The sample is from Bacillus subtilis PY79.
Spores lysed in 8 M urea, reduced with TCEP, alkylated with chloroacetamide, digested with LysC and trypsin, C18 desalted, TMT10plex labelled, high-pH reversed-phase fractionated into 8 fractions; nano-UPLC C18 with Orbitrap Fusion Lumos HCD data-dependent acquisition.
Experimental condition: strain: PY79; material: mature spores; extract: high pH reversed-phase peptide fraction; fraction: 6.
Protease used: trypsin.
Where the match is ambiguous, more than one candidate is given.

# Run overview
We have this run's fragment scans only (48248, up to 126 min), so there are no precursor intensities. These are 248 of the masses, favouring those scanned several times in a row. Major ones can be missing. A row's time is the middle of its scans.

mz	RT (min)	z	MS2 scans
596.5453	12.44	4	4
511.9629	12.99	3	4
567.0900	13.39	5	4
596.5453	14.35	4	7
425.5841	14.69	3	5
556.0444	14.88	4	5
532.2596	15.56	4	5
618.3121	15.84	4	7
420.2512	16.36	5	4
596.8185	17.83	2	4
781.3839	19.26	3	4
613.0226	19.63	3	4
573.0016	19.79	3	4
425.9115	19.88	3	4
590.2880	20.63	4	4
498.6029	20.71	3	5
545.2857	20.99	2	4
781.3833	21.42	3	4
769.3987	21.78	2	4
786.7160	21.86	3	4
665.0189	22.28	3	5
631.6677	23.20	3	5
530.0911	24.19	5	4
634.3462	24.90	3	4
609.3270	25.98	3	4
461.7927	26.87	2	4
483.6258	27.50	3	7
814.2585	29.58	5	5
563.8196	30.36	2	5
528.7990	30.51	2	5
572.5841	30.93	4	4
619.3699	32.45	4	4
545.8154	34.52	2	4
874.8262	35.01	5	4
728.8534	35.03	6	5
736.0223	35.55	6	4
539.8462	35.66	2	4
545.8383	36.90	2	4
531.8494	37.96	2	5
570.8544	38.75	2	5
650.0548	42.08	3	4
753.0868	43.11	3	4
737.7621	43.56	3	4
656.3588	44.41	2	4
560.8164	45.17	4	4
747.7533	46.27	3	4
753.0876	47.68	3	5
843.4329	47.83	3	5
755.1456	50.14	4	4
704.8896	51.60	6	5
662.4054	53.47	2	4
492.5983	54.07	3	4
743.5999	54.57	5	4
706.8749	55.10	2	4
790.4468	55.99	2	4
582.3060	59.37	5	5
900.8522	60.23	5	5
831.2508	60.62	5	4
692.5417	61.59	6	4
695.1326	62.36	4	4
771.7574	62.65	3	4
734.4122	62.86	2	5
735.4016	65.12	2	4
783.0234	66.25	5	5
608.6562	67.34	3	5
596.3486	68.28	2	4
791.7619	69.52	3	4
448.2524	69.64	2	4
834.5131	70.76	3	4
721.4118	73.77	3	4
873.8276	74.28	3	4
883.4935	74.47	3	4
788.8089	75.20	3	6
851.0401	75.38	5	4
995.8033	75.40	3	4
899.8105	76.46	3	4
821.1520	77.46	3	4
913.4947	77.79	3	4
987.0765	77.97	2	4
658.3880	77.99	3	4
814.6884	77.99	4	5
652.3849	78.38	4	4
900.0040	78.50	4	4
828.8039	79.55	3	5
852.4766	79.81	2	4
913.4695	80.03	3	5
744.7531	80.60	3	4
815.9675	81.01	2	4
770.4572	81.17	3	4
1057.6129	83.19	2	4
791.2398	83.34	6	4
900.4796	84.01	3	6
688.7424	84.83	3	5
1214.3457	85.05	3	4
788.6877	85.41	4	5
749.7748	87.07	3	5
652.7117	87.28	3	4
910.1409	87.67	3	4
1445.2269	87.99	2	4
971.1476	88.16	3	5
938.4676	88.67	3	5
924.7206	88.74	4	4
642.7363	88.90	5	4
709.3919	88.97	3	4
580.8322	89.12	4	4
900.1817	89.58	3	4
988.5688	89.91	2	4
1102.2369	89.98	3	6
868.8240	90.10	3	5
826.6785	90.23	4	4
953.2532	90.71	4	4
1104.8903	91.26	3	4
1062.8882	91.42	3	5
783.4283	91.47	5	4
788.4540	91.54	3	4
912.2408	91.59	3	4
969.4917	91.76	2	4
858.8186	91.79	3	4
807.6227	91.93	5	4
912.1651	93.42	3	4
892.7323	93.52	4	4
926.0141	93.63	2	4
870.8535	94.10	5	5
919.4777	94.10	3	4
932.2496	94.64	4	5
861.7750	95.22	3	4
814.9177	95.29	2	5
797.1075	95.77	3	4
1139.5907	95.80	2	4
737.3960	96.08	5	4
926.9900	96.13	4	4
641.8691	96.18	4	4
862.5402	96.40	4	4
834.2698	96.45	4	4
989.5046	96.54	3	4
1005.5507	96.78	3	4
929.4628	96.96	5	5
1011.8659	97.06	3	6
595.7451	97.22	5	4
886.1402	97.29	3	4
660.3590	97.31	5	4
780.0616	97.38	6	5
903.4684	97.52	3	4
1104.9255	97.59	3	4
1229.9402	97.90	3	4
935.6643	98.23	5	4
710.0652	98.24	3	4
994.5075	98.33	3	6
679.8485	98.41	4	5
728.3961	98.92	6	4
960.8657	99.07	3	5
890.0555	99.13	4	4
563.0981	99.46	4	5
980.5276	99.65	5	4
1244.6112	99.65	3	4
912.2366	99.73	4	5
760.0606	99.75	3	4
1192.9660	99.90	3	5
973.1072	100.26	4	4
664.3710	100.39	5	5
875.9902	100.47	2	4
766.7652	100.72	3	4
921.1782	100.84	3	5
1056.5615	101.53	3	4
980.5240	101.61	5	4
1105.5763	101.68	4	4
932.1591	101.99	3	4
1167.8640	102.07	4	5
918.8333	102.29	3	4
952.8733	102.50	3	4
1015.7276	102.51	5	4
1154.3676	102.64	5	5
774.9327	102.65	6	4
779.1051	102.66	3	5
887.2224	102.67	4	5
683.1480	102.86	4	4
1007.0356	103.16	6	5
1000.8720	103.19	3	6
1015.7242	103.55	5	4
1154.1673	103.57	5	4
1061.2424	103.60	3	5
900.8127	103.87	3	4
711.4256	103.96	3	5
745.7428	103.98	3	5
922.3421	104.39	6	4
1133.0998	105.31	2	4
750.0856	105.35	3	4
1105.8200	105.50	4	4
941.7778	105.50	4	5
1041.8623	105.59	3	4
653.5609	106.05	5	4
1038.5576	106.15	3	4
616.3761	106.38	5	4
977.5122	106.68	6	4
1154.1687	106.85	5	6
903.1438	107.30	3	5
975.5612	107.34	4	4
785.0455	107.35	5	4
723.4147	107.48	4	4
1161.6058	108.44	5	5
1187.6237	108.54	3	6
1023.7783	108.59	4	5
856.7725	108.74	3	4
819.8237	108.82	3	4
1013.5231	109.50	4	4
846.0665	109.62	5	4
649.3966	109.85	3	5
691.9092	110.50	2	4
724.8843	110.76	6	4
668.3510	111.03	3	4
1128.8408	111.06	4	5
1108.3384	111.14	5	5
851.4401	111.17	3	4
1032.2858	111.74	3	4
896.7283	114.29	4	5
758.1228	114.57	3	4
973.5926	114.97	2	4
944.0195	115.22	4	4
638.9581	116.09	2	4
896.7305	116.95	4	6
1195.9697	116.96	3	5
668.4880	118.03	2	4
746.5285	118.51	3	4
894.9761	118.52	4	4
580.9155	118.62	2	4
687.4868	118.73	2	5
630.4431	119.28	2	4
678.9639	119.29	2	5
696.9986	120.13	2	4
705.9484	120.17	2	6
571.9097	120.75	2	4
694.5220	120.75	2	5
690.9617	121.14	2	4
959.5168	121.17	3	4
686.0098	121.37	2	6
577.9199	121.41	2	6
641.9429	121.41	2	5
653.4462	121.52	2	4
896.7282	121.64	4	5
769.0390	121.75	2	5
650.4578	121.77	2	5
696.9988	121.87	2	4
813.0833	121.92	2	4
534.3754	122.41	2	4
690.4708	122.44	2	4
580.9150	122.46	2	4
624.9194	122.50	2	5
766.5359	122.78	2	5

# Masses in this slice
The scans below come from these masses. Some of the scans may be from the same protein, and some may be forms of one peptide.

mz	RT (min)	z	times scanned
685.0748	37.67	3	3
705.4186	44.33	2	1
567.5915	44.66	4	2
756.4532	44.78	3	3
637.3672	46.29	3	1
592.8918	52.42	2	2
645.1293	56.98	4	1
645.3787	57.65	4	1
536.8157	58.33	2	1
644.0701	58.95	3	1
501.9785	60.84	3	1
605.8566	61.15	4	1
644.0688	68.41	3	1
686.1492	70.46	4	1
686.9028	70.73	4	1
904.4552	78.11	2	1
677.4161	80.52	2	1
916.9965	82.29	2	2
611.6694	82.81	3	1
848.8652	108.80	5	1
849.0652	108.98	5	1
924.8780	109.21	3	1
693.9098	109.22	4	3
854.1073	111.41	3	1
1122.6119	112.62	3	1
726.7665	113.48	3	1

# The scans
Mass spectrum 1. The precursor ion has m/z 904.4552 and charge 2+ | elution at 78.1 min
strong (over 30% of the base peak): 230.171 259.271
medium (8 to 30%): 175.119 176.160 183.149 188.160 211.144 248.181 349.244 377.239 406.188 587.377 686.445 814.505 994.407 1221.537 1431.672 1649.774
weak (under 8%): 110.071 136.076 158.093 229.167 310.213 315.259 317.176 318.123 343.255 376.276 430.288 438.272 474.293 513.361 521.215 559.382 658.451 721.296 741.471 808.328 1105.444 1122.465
Peptide call: [TMT6plex]-FPIVQWSAEDAC[Carbamidomethyl]R (0.99)
Peak annotations:
ion	m/z
y1-NH3+	158.093
y1+	175.119
internal PI-CO	183.149
internal PI	211.144
whole tag	230.171
internal PIV	310.213
y2-NH3+	318.123
a1+	349.244
b1+	377.239
y3+	406.188
internal PIVQ	438.272
b2+	474.293
y4+	521.215
a3+	559.382
b3+	587.377
a4+	658.451
b4+	686.445
y6+	721.296
y7+	808.328
b5+	814.505
y8+	994.407
y9-NH3+	1105.444
y9+	1122.465
y10+	1221.537
y12+	1431.672

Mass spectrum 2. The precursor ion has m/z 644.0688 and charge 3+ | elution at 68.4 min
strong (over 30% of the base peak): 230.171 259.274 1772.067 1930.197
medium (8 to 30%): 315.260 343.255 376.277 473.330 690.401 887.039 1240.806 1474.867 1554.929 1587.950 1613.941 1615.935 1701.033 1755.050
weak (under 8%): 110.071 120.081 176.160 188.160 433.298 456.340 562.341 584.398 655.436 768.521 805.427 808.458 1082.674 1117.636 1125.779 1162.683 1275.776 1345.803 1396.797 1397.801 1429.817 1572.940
Peptide call: [TMT6plex]-IIQALK[TMT6plex]DQADK[TMT6plex] (0.99)
Peak annotations:
ion	m/z
whole tag	230.171
a1+	315.260
b1+	343.255
y1+	376.277
b2+	456.340
y3+	562.341
b3+	584.398
b4+	655.436
y4+	690.401
b5+	768.521
y5+	805.427
b6+	1125.779
y6+	1162.683
b7+	1240.806
y7+	1275.776
y9+	1474.867
b10+	1554.929
y10+	1587.950
p+	1930.197

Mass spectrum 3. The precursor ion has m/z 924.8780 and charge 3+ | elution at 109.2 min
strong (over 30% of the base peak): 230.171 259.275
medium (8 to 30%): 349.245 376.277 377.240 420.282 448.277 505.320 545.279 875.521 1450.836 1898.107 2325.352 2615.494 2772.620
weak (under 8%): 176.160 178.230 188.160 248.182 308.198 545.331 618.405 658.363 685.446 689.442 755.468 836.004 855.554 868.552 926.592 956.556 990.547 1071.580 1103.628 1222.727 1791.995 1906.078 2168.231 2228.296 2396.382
Peptide call: [TMT6plex]-FAPPLIISK[TMT6plex]EDLDWAIEK[TMT6plex] (0.99)
Peak annotations:
ion	m/z
whole tag	230.171
internal PPL	308.198
a1+	349.245
y1+	376.277
b1+	377.240
a2+	420.282
b2+	448.277
y2+	505.320
b3+	545.331
y3+	618.405
y4+	689.442
b5+	755.468
b6+	868.552
y5+	875.521
y6+	990.547
y7+	1103.628
y11+	1791.995
b13+	1898.107
y15+	2228.296
y16+	2325.352
y17+	2396.382
p+	2772.620

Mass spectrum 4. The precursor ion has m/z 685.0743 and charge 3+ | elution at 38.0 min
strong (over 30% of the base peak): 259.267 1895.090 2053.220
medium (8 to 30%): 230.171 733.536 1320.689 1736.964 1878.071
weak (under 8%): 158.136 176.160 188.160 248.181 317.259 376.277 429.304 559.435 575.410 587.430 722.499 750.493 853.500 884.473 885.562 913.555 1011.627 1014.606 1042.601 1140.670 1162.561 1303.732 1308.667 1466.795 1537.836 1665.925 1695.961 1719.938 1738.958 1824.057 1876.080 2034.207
Peptide call: [TMT6plex]-K[TMT6plex]YYEYDK[TMT6plex]K[TMT6plex] (0.90)
Peak annotations:
ion	m/z
whole tag	230.171
y1+	376.277
a1+	559.435
b1+	587.430
a2+	722.499
y2+	733.536
b2+	750.493
a3+	885.562
b3+	913.555
y4+	1011.627
a4+	1014.606
b4+	1042.601
y5+	1140.670
y6+	1303.732
b6+	1320.689
y7+	1466.795
p+	2053.220

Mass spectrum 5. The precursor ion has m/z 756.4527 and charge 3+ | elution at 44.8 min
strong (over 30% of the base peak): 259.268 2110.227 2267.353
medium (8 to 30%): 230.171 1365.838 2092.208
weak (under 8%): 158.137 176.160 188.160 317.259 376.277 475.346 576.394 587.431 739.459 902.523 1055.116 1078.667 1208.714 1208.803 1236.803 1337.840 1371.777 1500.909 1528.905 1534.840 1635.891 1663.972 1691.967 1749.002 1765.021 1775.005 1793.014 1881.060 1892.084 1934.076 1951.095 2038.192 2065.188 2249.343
Peptide call: [TMT6plex]-K[TMT6plex]YK[TMT6plex]EEYYTVK[TMT6plex] (0.90)
Peak annotations:
ion	m/z
whole tag	230.171
y1+	376.277
y2+	475.346
y3+	576.394
b1+	587.431
y4+	739.459
y5+	902.523
a4+	1208.803
b4+	1236.803
a5+	1337.840
b5+	1365.838
a6+	1500.909
b6+	1528.905
a7+	1663.972
b7+	1691.967
a8+	1765.021
b8-H2O+	1775.005
b8+	1793.014
b9+	1892.084
p+	2267.353

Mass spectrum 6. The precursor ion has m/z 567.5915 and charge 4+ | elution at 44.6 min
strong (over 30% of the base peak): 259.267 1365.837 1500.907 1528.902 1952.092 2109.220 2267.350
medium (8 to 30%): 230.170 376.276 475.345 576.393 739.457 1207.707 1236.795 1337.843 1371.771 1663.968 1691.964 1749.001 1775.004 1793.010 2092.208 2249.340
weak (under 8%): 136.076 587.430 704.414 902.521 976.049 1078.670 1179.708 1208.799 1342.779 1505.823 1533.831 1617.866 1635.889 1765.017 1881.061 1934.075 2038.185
The same neutral mass as scan 5, at another charge and at about the same time. The peaks in common include that scan's b6+, b7+, b8+, y1+, y2+, y3+, y4+ and y5+.
Peptide call: [TMT6plex]-K[TMT6plex]YK[TMT6plex]EEYYTVK[TMT6plex] (0.99)
Peak annotations:
ion	m/z
immonium Y	136.076
whole tag	230.170
y1+	376.276
y2+	475.345
y3+	576.393
b1+	587.430
y4+	739.457
y5+	902.521
a4+	1208.799
b4+	1236.795
a5+	1337.843
b5+	1365.837
a6+	1500.907
b6+	1528.902
a7+	1663.968
b7+	1691.964
a8+	1765.017
b8-H2O+	1775.004
b8+	1793.010
p+	2267.350

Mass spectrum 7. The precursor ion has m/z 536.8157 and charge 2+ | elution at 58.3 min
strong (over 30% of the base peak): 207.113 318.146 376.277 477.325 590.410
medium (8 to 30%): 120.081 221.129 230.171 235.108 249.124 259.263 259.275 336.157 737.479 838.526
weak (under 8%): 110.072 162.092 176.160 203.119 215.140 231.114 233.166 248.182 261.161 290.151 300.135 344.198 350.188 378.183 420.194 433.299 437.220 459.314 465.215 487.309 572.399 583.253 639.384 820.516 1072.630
Peptide call: SFTFITK[TMT6plex] (0.99)
Peak annotations:
ion	m/z
immonium F	120.081
a2+	207.113
internal IT	215.140
internal FT-CO	221.129
whole tag	230.171
internal FT-H2O	231.114
internal FI-CO	233.166
b2+	235.108
internal FT	249.124
internal FI	261.161
b3-H2O+	318.146
b3+	336.157
y1+	376.277
y2-H2O+	459.314
b4-H2O+	465.215
y2+	477.325
y3-H2O+	572.399
y3+	590.410
y4+	737.479
y5-H2O+	820.516
y5+	838.526
p+	1072.630

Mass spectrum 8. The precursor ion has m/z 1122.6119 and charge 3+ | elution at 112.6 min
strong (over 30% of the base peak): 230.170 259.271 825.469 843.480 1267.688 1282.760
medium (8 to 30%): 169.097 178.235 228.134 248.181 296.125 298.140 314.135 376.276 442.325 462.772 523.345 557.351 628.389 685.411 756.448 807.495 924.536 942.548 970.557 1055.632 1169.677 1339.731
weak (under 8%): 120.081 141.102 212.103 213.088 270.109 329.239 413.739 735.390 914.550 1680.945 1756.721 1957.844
Peptide call: [TMT6plex]-VIDAGASVINLPDTVGYLAPAEYGNIFK[TMT6plex] (0.90)
Peak annotations:
ion	m/z
immonium F	120.081
internal AP-CO	141.102
internal AP	169.097
internal PD	213.088
internal IN	228.134
whole tag	230.170
internal PDT-H2O	296.125
internal PAE	298.140
internal PDT	314.135
b1+	329.239
y1+	376.276
b2+	442.325
y2+	523.345
b3+	557.351
b4+	628.389
b5+	685.411
b6+	756.448
y5+	807.495
b7-H2O+	825.469
b7+	843.480
a8+	914.550
b8-H2O+	924.536
b8+	942.548
y6+	970.557
b9+	1055.632
b10+	1169.677
y9+	1267.688
b11+	1282.760

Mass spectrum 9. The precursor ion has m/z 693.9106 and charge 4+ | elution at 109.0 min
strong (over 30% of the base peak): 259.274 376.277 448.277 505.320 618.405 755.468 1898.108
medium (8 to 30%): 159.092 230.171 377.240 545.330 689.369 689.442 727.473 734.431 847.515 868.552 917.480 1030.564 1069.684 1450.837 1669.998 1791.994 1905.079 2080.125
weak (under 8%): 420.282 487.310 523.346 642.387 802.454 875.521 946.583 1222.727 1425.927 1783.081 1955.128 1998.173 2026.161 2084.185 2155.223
Same neutral mass as scan 3, at another charge and at about the same time. Shared peaks include scan 3's b6+, b13+, y1+, y2+, y3+, y4+, y5+ and y11+.
Peptide call: [TMT6plex]-FAPPLIISK[TMT6plex]EDLDWAIEK[TMT6plex] (0.99)
Peak annotations:
ion	m/z
immonium W	159.092
whole tag	230.171
y1+	376.277
b1+	377.240
a2+	420.282
b2+	448.277
y2-H2O+	487.310
y2+	505.320
b3+	545.330
y3+	618.405
b4+	642.387
internal SK[TMT6plex]ED	689.369
y4+	689.442
a5+	727.473
b5+	755.468
b6+	868.552
y5+	875.521
b9+	1425.927
b11+	1669.998
b12+	1783.081
y11+	1791.994
b13+	1898.108
y12+	1905.079
b14+	2084.185
b15+	2155.223

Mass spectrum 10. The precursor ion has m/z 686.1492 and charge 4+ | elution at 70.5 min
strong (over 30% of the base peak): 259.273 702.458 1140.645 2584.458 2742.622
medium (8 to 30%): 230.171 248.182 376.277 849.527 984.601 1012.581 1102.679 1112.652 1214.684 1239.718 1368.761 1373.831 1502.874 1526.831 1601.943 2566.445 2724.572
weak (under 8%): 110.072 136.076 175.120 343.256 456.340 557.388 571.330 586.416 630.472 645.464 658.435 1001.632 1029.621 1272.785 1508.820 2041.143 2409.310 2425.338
Peptide call: [TMT6plex]-K[TMT6plex]DFYQVETGITLNEIK[TMT6plex]R (0.99)
Peak annotations:
ion	m/z
immonium Y	136.076
y1+	175.120
whole tag	230.171
y3+	645.464
b2+	702.458
b3+	849.527
y6-NH3+	984.601
y6+	1001.632
b4+	1012.581
y7+	1102.679
a5+	1112.652
b5+	1140.645
b6+	1239.718
y9+	1272.785
b7+	1368.761
y10+	1373.831
y11+	1502.874
b9-H2O+	1508.820
b9+	1526.831
y12+	1601.943

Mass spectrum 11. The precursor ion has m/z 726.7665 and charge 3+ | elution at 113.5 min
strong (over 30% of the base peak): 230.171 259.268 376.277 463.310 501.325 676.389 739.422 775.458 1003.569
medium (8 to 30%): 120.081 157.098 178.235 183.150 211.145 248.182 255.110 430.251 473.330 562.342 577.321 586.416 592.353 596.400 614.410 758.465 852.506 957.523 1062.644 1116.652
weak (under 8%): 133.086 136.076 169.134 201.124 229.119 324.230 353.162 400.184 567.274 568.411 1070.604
Peptide call: [TMT6plex]-EAFVVLDIPLLFESK[TMT6plex] (0.99)
Peak annotations:
ion	m/z
immonium F	120.081
internal IP-CO	183.150
internal LD-CO	201.124
internal IP	211.145
internal LD	229.119
whole tag	230.171
internal IPL	324.230
y1+	376.277
b2+	430.251
y2+	463.310
b3+	577.321
y3+	592.353
b4+	676.389
y4+	739.422
b5+	775.458
y5+	852.506
b7+	1003.569
y7+	1062.644
b8+	1116.652

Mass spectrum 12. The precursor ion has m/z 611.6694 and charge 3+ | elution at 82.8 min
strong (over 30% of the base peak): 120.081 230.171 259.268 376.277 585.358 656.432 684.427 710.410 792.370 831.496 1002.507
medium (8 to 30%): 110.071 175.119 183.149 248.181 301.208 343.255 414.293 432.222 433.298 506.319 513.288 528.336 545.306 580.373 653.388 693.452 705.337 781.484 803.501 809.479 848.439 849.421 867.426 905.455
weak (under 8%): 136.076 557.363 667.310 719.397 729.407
Peptide call: [TMT6plex]-ALGGGVFPISC[Carbamidomethyl]IAADR (0.99)
Peak annotations:
ion	m/z
immonium F	120.081
y1+	175.119
whole tag	230.171
b1+	301.208
b2+	414.293
y4+	432.222
b4+	528.336
y5+	545.306
a5+	557.363
b5+	585.358
a6+	656.432
b6+	684.427
y6+	705.337
y7+	792.370
a7+	803.501
b7+	831.496
y8+	905.455
y9+	1002.507

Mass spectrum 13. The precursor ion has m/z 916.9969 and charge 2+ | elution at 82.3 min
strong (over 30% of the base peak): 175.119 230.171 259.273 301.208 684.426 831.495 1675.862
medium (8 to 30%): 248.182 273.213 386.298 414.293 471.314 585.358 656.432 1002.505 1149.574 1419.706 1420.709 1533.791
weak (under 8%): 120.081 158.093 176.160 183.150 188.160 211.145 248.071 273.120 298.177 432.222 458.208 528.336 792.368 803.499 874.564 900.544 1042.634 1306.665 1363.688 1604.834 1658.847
Same neutral mass as scan 12, at another charge and at about the same time. Recurring here: that scan's b4+, b5+, b6+, b7+, y1+, y4+, y7+ and y9+.
Peptide call: [TMT6plex]-ALGGGVFPISC[Carbamidomethyl]IAADR (0.99)
Peak annotations:
ion	m/z
immonium F	120.081
y1-NH3+	158.093
y1+	175.119
internal PI-CO	183.150
internal PI	211.145
whole tag	230.171
internal SC[Carbamidomethyl]	248.071
y2-NH3+	273.120
a1+	273.213
internal PIS	298.177
b1+	301.208
a2+	386.298
b2+	414.293
y4+	432.222
internal PISC[Carbamidomethyl]	458.208
b3+	471.314
b4+	528.336
b5+	585.358
a6+	656.432
b6+	684.426
y7+	792.368
a7+	803.499
b7+	831.495
y9+	1002.505
y10+	1149.574
y14+	1419.706
y14+ M+1	1420.709

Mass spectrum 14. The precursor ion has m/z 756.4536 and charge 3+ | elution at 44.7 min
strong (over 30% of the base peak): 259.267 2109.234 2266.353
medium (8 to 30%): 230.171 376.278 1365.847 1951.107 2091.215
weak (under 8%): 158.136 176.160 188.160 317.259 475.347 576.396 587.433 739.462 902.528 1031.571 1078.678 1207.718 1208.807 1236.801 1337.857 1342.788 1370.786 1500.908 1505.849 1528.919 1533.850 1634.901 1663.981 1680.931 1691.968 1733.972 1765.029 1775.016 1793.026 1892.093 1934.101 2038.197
The same neutral mass as scan 6, in a different charge state and at about the same time. Recurring here: scan 6's b6+, b7+, b8+, y1+, y2+, y3+, y4+ and y5+.
Peptide call: [TMT6plex]-K[TMT6plex]YK[TMT6plex]EEYYTVK[TMT6plex] (0.99)
Peak annotations:
ion	m/z
whole tag	230.171
y1+	376.278
y2+	475.347
y3+	576.396
b1+	587.433
y4+	739.462
y5+	902.528
y6+	1031.571
a4+	1208.807
b4+	1236.801
a5+	1337.857
b5+	1365.847
a6+	1500.908
b6+	1528.919
a7+	1663.981
y9+	1680.931
b7+	1691.968
a8+	1765.029
b8-H2O+	1775.016
b8+	1793.026
b9+	1892.093

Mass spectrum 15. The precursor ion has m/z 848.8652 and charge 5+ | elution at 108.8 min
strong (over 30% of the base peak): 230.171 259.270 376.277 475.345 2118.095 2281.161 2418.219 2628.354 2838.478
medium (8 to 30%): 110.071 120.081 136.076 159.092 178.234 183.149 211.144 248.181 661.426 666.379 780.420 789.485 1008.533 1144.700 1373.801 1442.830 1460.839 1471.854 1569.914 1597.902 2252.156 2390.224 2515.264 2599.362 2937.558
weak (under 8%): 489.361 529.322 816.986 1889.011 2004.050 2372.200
Peptide call: [TMT6plex]-SK[TMT6plex]EIIDQTSHYGAN[Deamidated]NYHPLPIVISEALGAWVK[TMT6plex] picked at isotope +1 (0.65); alternatively [TMT6plex]-SK[TMT6plex]EIIDQTSHYGANN[Deamidated]YHPLPIVISEALGAWVK[TMT6plex] picked at isotope +1 (0.20); alternatively something unlisted (0.15)
Peak annotations for the first candidate:
ion	m/z
immonium H	110.071
immonium Y	136.076
immonium W	159.092
internal PL-CO	183.149
internal PL	211.144
whole tag	230.171
y1+	376.277
y2+	475.345
y3+	661.426
y5+	789.485
b6+	1144.700
b8+	1373.801
b9-H2O+	1442.830
b9+	1460.839
a10+	1569.914
b10+	1597.902
b13+	1889.011
b14+	2004.050
b15+	2118.095
b16+	2281.161
a17+	2390.224
b17+	2418.219
b18+	2515.264
b19+	2628.354
b21+	2838.478
b22+	2937.558

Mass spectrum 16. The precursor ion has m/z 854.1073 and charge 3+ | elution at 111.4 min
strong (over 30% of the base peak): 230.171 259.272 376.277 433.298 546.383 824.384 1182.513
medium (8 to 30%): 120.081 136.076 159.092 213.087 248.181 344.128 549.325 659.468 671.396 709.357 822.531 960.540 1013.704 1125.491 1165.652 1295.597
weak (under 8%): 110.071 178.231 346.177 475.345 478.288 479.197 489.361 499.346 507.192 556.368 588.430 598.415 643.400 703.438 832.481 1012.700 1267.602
Peptide call: [TMT6plex]-TFAC[Carbamidomethyl]DWDGIVPDMYILGK[TMT6plex] picked at isotope +1 (0.99)
Peak annotations:
ion	m/z
immonium F	120.081
immonium Y	136.076
immonium W	159.092
internal PD	213.087
whole tag	230.171
internal PDM	344.128
y1+	376.277
y2+	433.298
b2+	478.288
internal PDMY	507.192
y3+	546.383
b3+	549.325
y4+	659.468
b4+	709.357
y5+	822.531
b5+	824.384
b7+	1125.491
y8+	1165.652
b8+	1182.513
a9+	1267.602
b9+	1295.597

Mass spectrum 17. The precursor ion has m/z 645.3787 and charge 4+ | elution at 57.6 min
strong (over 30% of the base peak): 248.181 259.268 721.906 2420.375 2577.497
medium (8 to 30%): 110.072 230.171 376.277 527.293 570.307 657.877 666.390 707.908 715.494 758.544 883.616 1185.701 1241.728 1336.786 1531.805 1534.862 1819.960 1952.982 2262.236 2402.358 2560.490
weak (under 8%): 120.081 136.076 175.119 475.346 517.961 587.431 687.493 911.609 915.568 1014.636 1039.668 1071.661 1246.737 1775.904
Peptide call: [TMT6plex]-K[TMT6plex]QPVQSN[Deamidated]TTNFDILK[TMT6plex]R picked at isotope +1 (0.70); alternatively something unlisted (0.30)
Peak annotations:
ion	m/z
immonium F	120.081
y1+	175.119
whole tag	230.171
b1+	587.431
a2+	687.493
b2+	715.494
y4+	758.544
a4+	883.616
b4+	911.609
b5+	1039.668
b7+	1241.728
y9+	1336.786
b12+	1819.960
p+	2577.497

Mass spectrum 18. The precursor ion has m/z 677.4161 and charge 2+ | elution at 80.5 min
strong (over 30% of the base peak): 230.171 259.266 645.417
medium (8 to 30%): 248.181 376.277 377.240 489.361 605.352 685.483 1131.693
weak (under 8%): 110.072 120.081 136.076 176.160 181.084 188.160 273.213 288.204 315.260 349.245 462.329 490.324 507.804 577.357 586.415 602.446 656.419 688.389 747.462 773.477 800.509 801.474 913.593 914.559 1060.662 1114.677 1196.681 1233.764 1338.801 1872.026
Peptide call: [TMT6plex]-FLDM[Oxidation]IIK[TMT6plex] (0.80); alternatively [TMT6plex]-FIDM[Oxidation]LIK[TMT6plex] (0.15)
Peak annotations for the first candidate:
ion	m/z
immonium F	120.081
whole tag	230.171
a1+	349.245
y1+	376.277
b1+	377.240
a2+	462.329
y2+	489.361
b2+	490.324
a3+	577.357
y3+	602.446
b3+	605.352
p-CH4SO++	645.417
y4-CH4SO+	685.483
b4-CH4SO+	688.389
y5-CH4SO+	800.509
b5-CH4SO+	801.474
y6-CH4SO+	913.593
b6-CH4SO+	914.559

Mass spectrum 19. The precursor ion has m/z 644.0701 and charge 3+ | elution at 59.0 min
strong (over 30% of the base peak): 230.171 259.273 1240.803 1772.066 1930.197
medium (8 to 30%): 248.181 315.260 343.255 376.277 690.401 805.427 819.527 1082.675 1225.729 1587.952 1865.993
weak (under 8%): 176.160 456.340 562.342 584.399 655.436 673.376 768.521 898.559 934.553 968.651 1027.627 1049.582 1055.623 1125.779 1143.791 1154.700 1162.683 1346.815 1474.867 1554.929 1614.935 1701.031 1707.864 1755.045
Same precursor as scan 2, but 9 min earlier. Recurring here: that scan's b10+, y1+, y3+, y4+, y5+, y6+, y9+ and y10+.
Peptide call: [TMT6plex]-IIQALK[TMT6plex]DQADK[TMT6plex] (0.99)
Peak annotations:
ion	m/z
whole tag	230.171
a1+	315.260
b1+	343.255
y1+	376.277
b2+	456.340
y3+	562.342
b3+	584.399
b4+	655.436
y4-NH3+	673.376
y4+	690.401
b5+	768.521
y5+	805.427
b6+	1125.779
y6+	1162.683
b7+	1240.803
y8+	1346.815
y9+	1474.867
b10+	1554.929
y10+	1587.952
p+	1930.197

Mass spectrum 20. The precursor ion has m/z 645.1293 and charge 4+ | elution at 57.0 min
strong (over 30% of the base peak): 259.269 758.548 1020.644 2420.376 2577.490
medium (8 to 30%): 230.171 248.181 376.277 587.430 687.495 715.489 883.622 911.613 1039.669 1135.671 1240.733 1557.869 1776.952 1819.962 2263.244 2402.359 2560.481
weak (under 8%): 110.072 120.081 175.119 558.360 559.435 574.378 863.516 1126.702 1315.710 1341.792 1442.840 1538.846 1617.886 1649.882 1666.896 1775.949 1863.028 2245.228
Peptide call: [TMT6plex]-K[TMT6plex]QPVQSNTTN[Deamidated]FDILK[TMT6plex]R (0.99)
Peak annotations:
ion	m/z
immonium F	120.081
y1+	175.119
whole tag	230.171
a1+	559.435
b1+	587.430
a2+	687.495
b2+	715.489
y4+	758.548
b4+	911.613
y6+	1020.644
b5+	1039.669
b6+	1126.702
y7+	1135.671
b8+	1341.792
b9+	1442.840
y11+	1538.846
b10+	1557.869
y12-NH3+	1649.882
y12+	1666.896
b12+	1819.962
y14+	1863.028
p+	2577.490

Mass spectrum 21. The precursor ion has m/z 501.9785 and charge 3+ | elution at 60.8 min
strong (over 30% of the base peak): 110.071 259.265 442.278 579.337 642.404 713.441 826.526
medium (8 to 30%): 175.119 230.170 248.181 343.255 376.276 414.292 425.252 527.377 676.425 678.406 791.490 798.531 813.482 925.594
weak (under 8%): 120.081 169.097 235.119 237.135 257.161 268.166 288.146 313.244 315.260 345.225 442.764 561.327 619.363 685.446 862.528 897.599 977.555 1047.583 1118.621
Peptide call: [TMT6plex]-LALN[Deamidated]AIVHPAVR (0.99)
Peak annotations:
ion	m/z
immonium H	110.071
internal PA	169.097
y1+	175.119
whole tag	230.170
internal HP	235.119
internal VH	237.135
y2-NH3+	257.161
internal PAV	268.166
a1+	315.260
b1+	343.255
y3+	345.225
b2+	414.292
y4-NH3+	425.252
y4+	442.278
b3+	527.377
y5+	579.337
b4+	642.404
y6+	678.406
a5+	685.446
b5+	713.441
y7+	791.490
a6+	798.531
b6+	826.526
y8+	862.528
a7+	897.599
b7+	925.594
y9+	977.555

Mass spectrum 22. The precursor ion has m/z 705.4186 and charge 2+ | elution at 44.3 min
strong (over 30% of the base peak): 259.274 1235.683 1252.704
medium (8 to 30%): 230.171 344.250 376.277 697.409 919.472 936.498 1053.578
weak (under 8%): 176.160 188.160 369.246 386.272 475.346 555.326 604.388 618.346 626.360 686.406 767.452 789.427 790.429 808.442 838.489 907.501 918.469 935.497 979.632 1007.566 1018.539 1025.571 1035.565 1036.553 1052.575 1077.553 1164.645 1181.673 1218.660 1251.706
Peptide call: [TMT6plex]-RWAYEVK[TMT6plex] (0.90)
Peak annotations:
ion	m/z
whole tag	230.171
y1+	376.277
b1+	386.272
y2+	475.346
b2-NH3+	555.326
y3+	604.388
b3-NH3+	626.360
y4+	767.452
b4-NH3+	789.427
y5+	838.489
a5+	907.501
b5-NH3+	918.469
b5+	935.497

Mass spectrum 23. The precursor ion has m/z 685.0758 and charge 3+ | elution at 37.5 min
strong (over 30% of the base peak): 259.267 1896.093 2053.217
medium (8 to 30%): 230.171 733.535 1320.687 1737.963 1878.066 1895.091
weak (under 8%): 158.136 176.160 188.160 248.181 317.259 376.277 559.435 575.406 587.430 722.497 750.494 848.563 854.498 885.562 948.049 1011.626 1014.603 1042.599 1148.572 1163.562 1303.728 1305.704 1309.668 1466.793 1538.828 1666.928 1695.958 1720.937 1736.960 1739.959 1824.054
The same precursor as scan 4. Recurring here: scan 4's b2+, b4+, b6+, y1+, y2+, y4+, y6+ and y7+.
Peptide call: [TMT6plex]-K[TMT6plex]YYEYDK[TMT6plex]K[TMT6plex] (0.90)
Peak annotations:
ion	m/z
whole tag	230.171
y1+	376.277
a1+	559.435
b1+	587.430
a2+	722.497
y2+	733.535
b2+	750.494
y3+	848.563
a3+	885.562
y4+	1011.626
a4+	1014.603
b4+	1042.599
y6+	1303.728
b6+	1320.687
y7+	1466.793
p+	2053.217

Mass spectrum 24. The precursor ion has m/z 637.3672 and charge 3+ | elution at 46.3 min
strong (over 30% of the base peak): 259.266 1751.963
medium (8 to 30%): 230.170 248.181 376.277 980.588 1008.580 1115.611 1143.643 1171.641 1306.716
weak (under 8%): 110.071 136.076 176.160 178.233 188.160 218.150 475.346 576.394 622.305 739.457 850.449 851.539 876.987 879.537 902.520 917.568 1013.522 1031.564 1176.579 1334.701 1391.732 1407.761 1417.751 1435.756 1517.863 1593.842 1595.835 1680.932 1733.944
Relative to scan 5, this peptide measures about 357.26 Da lighter. Shared peaks include scan 5's y1+, y2+, y3+, y4+ and y5+. Moved by the same mass: that scan's b4+ to 879.537 (b3+ here), b5+ to 1008.580 (b4+ here), b6+ to 1171.641 (b5+ here), b7+ to 1334.701 (b6+ here), b8+ to 1435.756 (b7+ here).
Peptide call: [TMT6plex]-YK[TMT6plex]EEYYTVK[TMT6plex] (0.99)
Peak annotations:
ion	m/z
immonium Y	136.076
whole tag	230.170
y1+	376.277
y2+	475.346
y3+	576.394
y4+	739.457
a3+	851.539
b3+	879.537
y5+	902.520
a4+	980.588
b4+	1008.580
y6+	1031.564
a5+	1143.643
b5+	1171.641
a6+	1306.716
b6+	1334.701
a7+	1407.761
b7-H2O+	1417.751
b7+	1435.756
y8+	1517.863

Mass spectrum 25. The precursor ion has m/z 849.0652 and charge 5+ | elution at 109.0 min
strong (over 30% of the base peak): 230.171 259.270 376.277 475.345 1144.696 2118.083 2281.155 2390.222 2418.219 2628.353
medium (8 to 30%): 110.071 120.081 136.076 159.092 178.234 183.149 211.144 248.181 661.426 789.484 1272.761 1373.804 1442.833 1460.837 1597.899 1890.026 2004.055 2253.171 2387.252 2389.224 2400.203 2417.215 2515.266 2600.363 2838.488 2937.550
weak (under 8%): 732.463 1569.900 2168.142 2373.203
Peptide call: [TMT6plex]-SK[TMT6plex]EIIDQTSHYGAN[Deamidated]NYHPLPIVISEALGAWVK[TMT6plex] picked at isotope +2 (0.65); alternatively [TMT6plex]-SK[TMT6plex]EIIDQTSHYGANN[Deamidated]YHPLPIVISEALGAWVK[TMT6plex] picked at isotope +2 (0.25)
Peak annotations for the first candidate:
ion	m/z
immonium H	110.071
immonium Y	136.076
immonium W	159.092
internal PL-CO	183.149
internal PL	211.144
whole tag	230.171
y1+	376.277
y2+	475.345
y3+	661.426
y4+	732.463
y5+	789.484
b6+	1144.696
b7+	1272.761
b8+	1373.804
b9-H2O+	1442.833
b9+	1460.837
a10+	1569.900
b10+	1597.899
b14+	2004.055
b15+	2118.083
a16+	2253.171
b16+	2281.155
a17+	2390.222
b17-H2O+	2400.203
b17+	2418.219
b18+	2515.266
a19+	2600.363
b19+	2628.353
b21+	2838.488
b22+	2937.550

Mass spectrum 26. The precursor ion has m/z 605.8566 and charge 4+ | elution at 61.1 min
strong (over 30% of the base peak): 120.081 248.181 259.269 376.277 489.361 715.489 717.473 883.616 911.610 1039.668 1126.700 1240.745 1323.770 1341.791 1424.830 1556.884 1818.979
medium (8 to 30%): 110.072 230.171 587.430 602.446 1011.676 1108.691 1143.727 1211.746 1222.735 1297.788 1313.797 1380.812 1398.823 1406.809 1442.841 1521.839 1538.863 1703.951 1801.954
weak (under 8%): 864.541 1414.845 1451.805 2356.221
Relative to scan 20, this peptide measures about 157.09 Da lighter. Shared peaks include scan 20's b1+, b2+, b4+, b5+, b6+, b8+ and b9+.
Peptide call: [TMT6plex]-K[TMT6plex]QPVQSNTTNFDILK[TMT6plex] (0.99)
Peak annotations:
ion	m/z
immonium F	120.081
whole tag	230.171
y1+	376.277
y2+	489.361
b1+	587.430
y3+	602.446
b2+	715.489
y4+	717.473
y5+	864.541
a4+	883.616
b4+	911.610
a5+	1011.676
b5+	1039.668
b6-H2O+	1108.691
b6+	1126.700
b7-H2O+	1222.735
b7+	1240.745
a8+	1313.797
b8-H2O+	1323.770
b8+	1341.791
a9+	1414.845
b9-H2O+	1424.830
b9+	1442.841
b10-H2O+	1538.863
b10+	1556.884
b11+	1703.951
b12-NH3+	1801.954
b12+	1818.979

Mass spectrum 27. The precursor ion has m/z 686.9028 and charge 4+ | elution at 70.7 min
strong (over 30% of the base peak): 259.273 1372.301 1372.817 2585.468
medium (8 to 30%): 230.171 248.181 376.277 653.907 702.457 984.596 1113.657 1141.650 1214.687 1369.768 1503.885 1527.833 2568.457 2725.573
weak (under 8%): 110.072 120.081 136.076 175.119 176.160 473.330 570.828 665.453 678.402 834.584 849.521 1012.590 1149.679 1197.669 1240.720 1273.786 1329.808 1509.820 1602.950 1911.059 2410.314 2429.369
Peptide call: [TMT6plex]-K[TMT6plex]DFYQVETGITLNEIK[TMT6plex]R picked at isotope +3 (0.70); alternatively [TMT6plex]-K[TMT6plex]DFYQVETGITLN[Deamidated]EIK[TMT6plex]R picked at isotope +2 (0.10); alternatively something unlisted (0.20)
Peak annotations for the first candidate:
ion	m/z
immonium F	120.081
immonium Y	136.076
y1+	175.119
whole tag	230.171
b5++	570.828
b2+	702.457
b3+	849.521
a4+	984.596
b4+	1012.590

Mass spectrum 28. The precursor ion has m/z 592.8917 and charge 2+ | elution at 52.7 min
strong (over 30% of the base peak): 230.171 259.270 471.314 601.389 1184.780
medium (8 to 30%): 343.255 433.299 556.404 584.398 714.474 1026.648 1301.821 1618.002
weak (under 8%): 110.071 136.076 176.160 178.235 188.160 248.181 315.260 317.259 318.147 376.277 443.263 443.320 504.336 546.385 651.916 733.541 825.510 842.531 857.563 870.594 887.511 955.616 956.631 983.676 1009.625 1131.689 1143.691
Peptide call: [TMT6plex]-LQIPAGK[TMT6plex] (0.99)
Peak annotations:
ion	m/z
whole tag	230.171
a1+	315.260
b1+	343.255
y1+	376.277
y2+	433.299
a2+	443.320
b2+	471.314
y3+	504.336
a3+	556.404
b3+	584.398
y4+	601.389
y5+	714.474
y6-NH3+	825.510
y6+	842.531
p+	1184.780

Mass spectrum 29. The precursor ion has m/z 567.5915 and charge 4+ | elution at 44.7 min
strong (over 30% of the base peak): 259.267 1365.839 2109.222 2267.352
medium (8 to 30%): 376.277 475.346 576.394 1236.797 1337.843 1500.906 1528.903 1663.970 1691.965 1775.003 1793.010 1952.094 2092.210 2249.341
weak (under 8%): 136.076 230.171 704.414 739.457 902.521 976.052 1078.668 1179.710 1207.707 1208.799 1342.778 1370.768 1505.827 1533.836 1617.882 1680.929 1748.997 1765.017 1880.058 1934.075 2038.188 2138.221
The same precursor as scan 6 and at about the same time. Shared peaks include that scan's b6+, b7+, b8+, y1+, y2+, y3+, y4+ and y5+.
Peptide call: [TMT6plex]-K[TMT6plex]YK[TMT6plex]EEYYTVK[TMT6plex] (0.99)
Peak annotations:
ion	m/z
immonium Y	136.076
whole tag	230.171
y1+	376.277
y2+	475.346
y3+	576.394
y4+	739.457
y5+	902.521
a4+	1208.799
b4+	1236.797
a5+	1337.843
b5+	1365.839
a6+	1500.906
b6+	1528.903
a7+	1663.970
y9+	1680.929
b7+	1691.965
a8+	1765.017
b8-H2O+	1775.003
b8+	1793.010
p+	2267.352

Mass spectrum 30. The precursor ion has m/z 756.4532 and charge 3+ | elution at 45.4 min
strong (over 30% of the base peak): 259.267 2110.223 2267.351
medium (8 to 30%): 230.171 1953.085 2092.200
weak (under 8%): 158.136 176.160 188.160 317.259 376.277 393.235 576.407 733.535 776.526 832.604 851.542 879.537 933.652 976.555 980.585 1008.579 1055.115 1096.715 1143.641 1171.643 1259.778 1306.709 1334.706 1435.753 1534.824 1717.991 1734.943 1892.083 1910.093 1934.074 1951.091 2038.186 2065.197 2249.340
Against scan 24, the neutral mass is about 357.26 Da heavier. Shared peaks include scan 24's b3+, b4+, b5+, b6+, b7+ and y1+. Shifted by that mass: that scan's y2+ to 832.604 (y3+ here), y3+ to 933.652 (y4+ here), y4+ to 1096.715 (y5+ here), y5+ to 1259.778 (y6+ here).
Peptide call: [TMT6plex]-YK[TMT6plex]EEYYTVK[TMT6plex]K[TMT6plex] (0.90)
Peak annotations:
ion	m/z
whole tag	230.171
y1+	376.277
b1+	393.235
y2+	733.535
y3+	832.604
a3+	851.542
b3+	879.537
y4+	933.652
a4+	980.585
b4+	1008.579
y5+	1096.715
a5+	1143.641
b5+	1171.643
y6+	1259.778
a6+	1306.709
b6+	1334.706
b7+	1435.753
b8+	1534.824
b9+	1892.083
p+	2267.351

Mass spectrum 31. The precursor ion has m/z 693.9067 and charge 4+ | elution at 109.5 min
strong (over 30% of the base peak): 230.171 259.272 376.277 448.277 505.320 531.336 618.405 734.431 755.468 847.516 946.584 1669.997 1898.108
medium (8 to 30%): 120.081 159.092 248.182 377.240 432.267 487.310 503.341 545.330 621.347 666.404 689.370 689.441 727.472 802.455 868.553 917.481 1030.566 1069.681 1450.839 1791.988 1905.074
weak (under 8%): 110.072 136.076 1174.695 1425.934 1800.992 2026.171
Same neutral mass as scan 3, at another charge and at about the same time. The peaks in common include scan 3's b5+, b6+, b13+, y1+, y2+, y3+, y4+ and y11+.
Peptide call: [TMT6plex]-FAPPLIISK[TMT6plex]EDLDWAIEK[TMT6plex] (0.99)
Peak annotations:
ion	m/z
immonium F	120.081
immonium W	159.092
whole tag	230.171
y1+	376.277
b1+	377.240
b2+	448.277
y2-H2O+	487.310
y2+	505.320
b3+	545.330
y3+	618.405
internal SK[TMT6plex]ED	689.370
y4+	689.441
a5+	727.472
b5+	755.468
b6+	868.553
b9+	1425.934
b11+	1669.997
y11+	1791.988
b13+	1898.108
y12+	1905.074

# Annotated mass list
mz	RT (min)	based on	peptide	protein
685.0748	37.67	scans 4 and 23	[TMT6plex]-K[TMT6plex]YYEYDK[TMT6plex]K[TMT6plex]	cotC
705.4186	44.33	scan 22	[TMT6plex]-RWAYEVK[TMT6plex]	rocD
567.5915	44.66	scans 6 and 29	[TMT6plex]-K[TMT6plex]YK[TMT6plex]EEYYTVK[TMT6plex]	cotC
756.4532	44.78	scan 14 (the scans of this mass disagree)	[TMT6plex]-K[TMT6plex]YK[TMT6plex]EEYYTVK[TMT6plex]	cotC
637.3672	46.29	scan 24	[TMT6plex]-YK[TMT6plex]EEYYTVK[TMT6plex]	cotC
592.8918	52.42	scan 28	[TMT6plex]-LQIPAGK[TMT6plex]	rplK
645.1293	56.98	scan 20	[TMT6plex]-K[TMT6plex]QPVQSNTTN[Deamidated]FDILK[TMT6plex]R	gpsB
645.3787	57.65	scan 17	[TMT6plex]-K[TMT6plex]QPVQSN[Deamidated]TTNFDILK[TMT6plex]R picked at isotope +1 (uncertain)	gpsB, if the peptide is right
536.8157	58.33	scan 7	SFTFITK[TMT6plex]	rplK
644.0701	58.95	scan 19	[TMT6plex]-IIQALK[TMT6plex]DQADK[TMT6plex]	rocD
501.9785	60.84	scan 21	[TMT6plex]-LALN[Deamidated]AIVHPAVR	coaE
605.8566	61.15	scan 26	[TMT6plex]-K[TMT6plex]QPVQSNTTNFDILK[TMT6plex]	gpsB
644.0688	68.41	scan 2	[TMT6plex]-IIQALK[TMT6plex]DQADK[TMT6plex]	rocD
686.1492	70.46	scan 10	[TMT6plex]-K[TMT6plex]DFYQVETGITLNEIK[TMT6plex]R	leuA
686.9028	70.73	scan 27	[TMT6plex]-K[TMT6plex]DFYQVETGITLNEIK[TMT6plex]R picked at isotope +3 (uncertain)	leuA
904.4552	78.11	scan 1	[TMT6plex]-FPIVQWSAEDAC[Carbamidomethyl]R	leuA
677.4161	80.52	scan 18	[TMT6plex]-FLDM[Oxidation]IIK[TMT6plex] (I or L uncertain)	gpsB
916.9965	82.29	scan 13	[TMT6plex]-ALGGGVFPISC[Carbamidomethyl]IAADR	rocD
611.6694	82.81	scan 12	[TMT6plex]-ALGGGVFPISC[Carbamidomethyl]IAADR	rocD
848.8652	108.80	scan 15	[TMT6plex]-SK[TMT6plex]EIIDQTSHYGAN[Deamidated]NYHPLPIVISEALGAWVK[TMT6plex] picked at isotope +1 (uncertain)	rocD
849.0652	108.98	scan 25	[TMT6plex]-SK[TMT6plex]EIIDQTSHYGAN[Deamidated]NYHPLPIVISEALGAWVK[TMT6plex] picked at isotope +2 (uncertain)	rocD
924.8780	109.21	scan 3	[TMT6plex]-FAPPLIISK[TMT6plex]EDLDWAIEK[TMT6plex]	rocD
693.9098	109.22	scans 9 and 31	[TMT6plex]-FAPPLIISK[TMT6plex]EDLDWAIEK[TMT6plex]	rocD
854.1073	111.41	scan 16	[TMT6plex]-TFAC[Carbamidomethyl]DWDGIVPDMYILGK[TMT6plex] picked at isotope +1	rocD
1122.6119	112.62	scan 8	[TMT6plex]-VIDAGASVINLPDTVGYLAPAEYGNIFK[TMT6plex]	leuA
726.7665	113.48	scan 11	[TMT6plex]-EAFVVLDIPLLFESK[TMT6plex]	coaE

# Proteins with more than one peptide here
- Scans 1, 8, 10 and 27: 3 peptides of 2-isopropylmalate synthase (leuA, P94565). These scans cover residues 132-144, 157-184 and 251-267 of its 518 residues.
- Scans 2, 3, 9, 12, 13, 15, 16, 19, 22, 25 and 31: 6 peptides of Ornithine aminotransferase (rocD, P38021). These scans cover residues 7-38, 64-74, 122-128, 241-274 and 376-393 of its 401 residues.
- Scans 4, 5, 6, 14, 23, 24, 29 and 30: 4 peptides of Spore coat protein C (cotC, P07790). These scans cover residues 6-16 and 21-28 of its 66 residues.
- Scans 7 and 28: 2 peptides of Large ribosomal subunit protein uL11 (rplK, Q06796). These scans cover residues 11-17 and 65-71 of its 141 residues.
- Scans 11 and 21: 2 peptides of Dephospho-CoA kinase (coaE, O34932). These scans cover residues 82-93 and 108-122 of its 197 residues.
- Scans 18, 20 and 26: 3 peptides of Cell cycle protein GpsB (gpsB, P0CI74). These scans cover residues 33-39 and 68-83 of its 98 residues. Scan 17 may belong here too.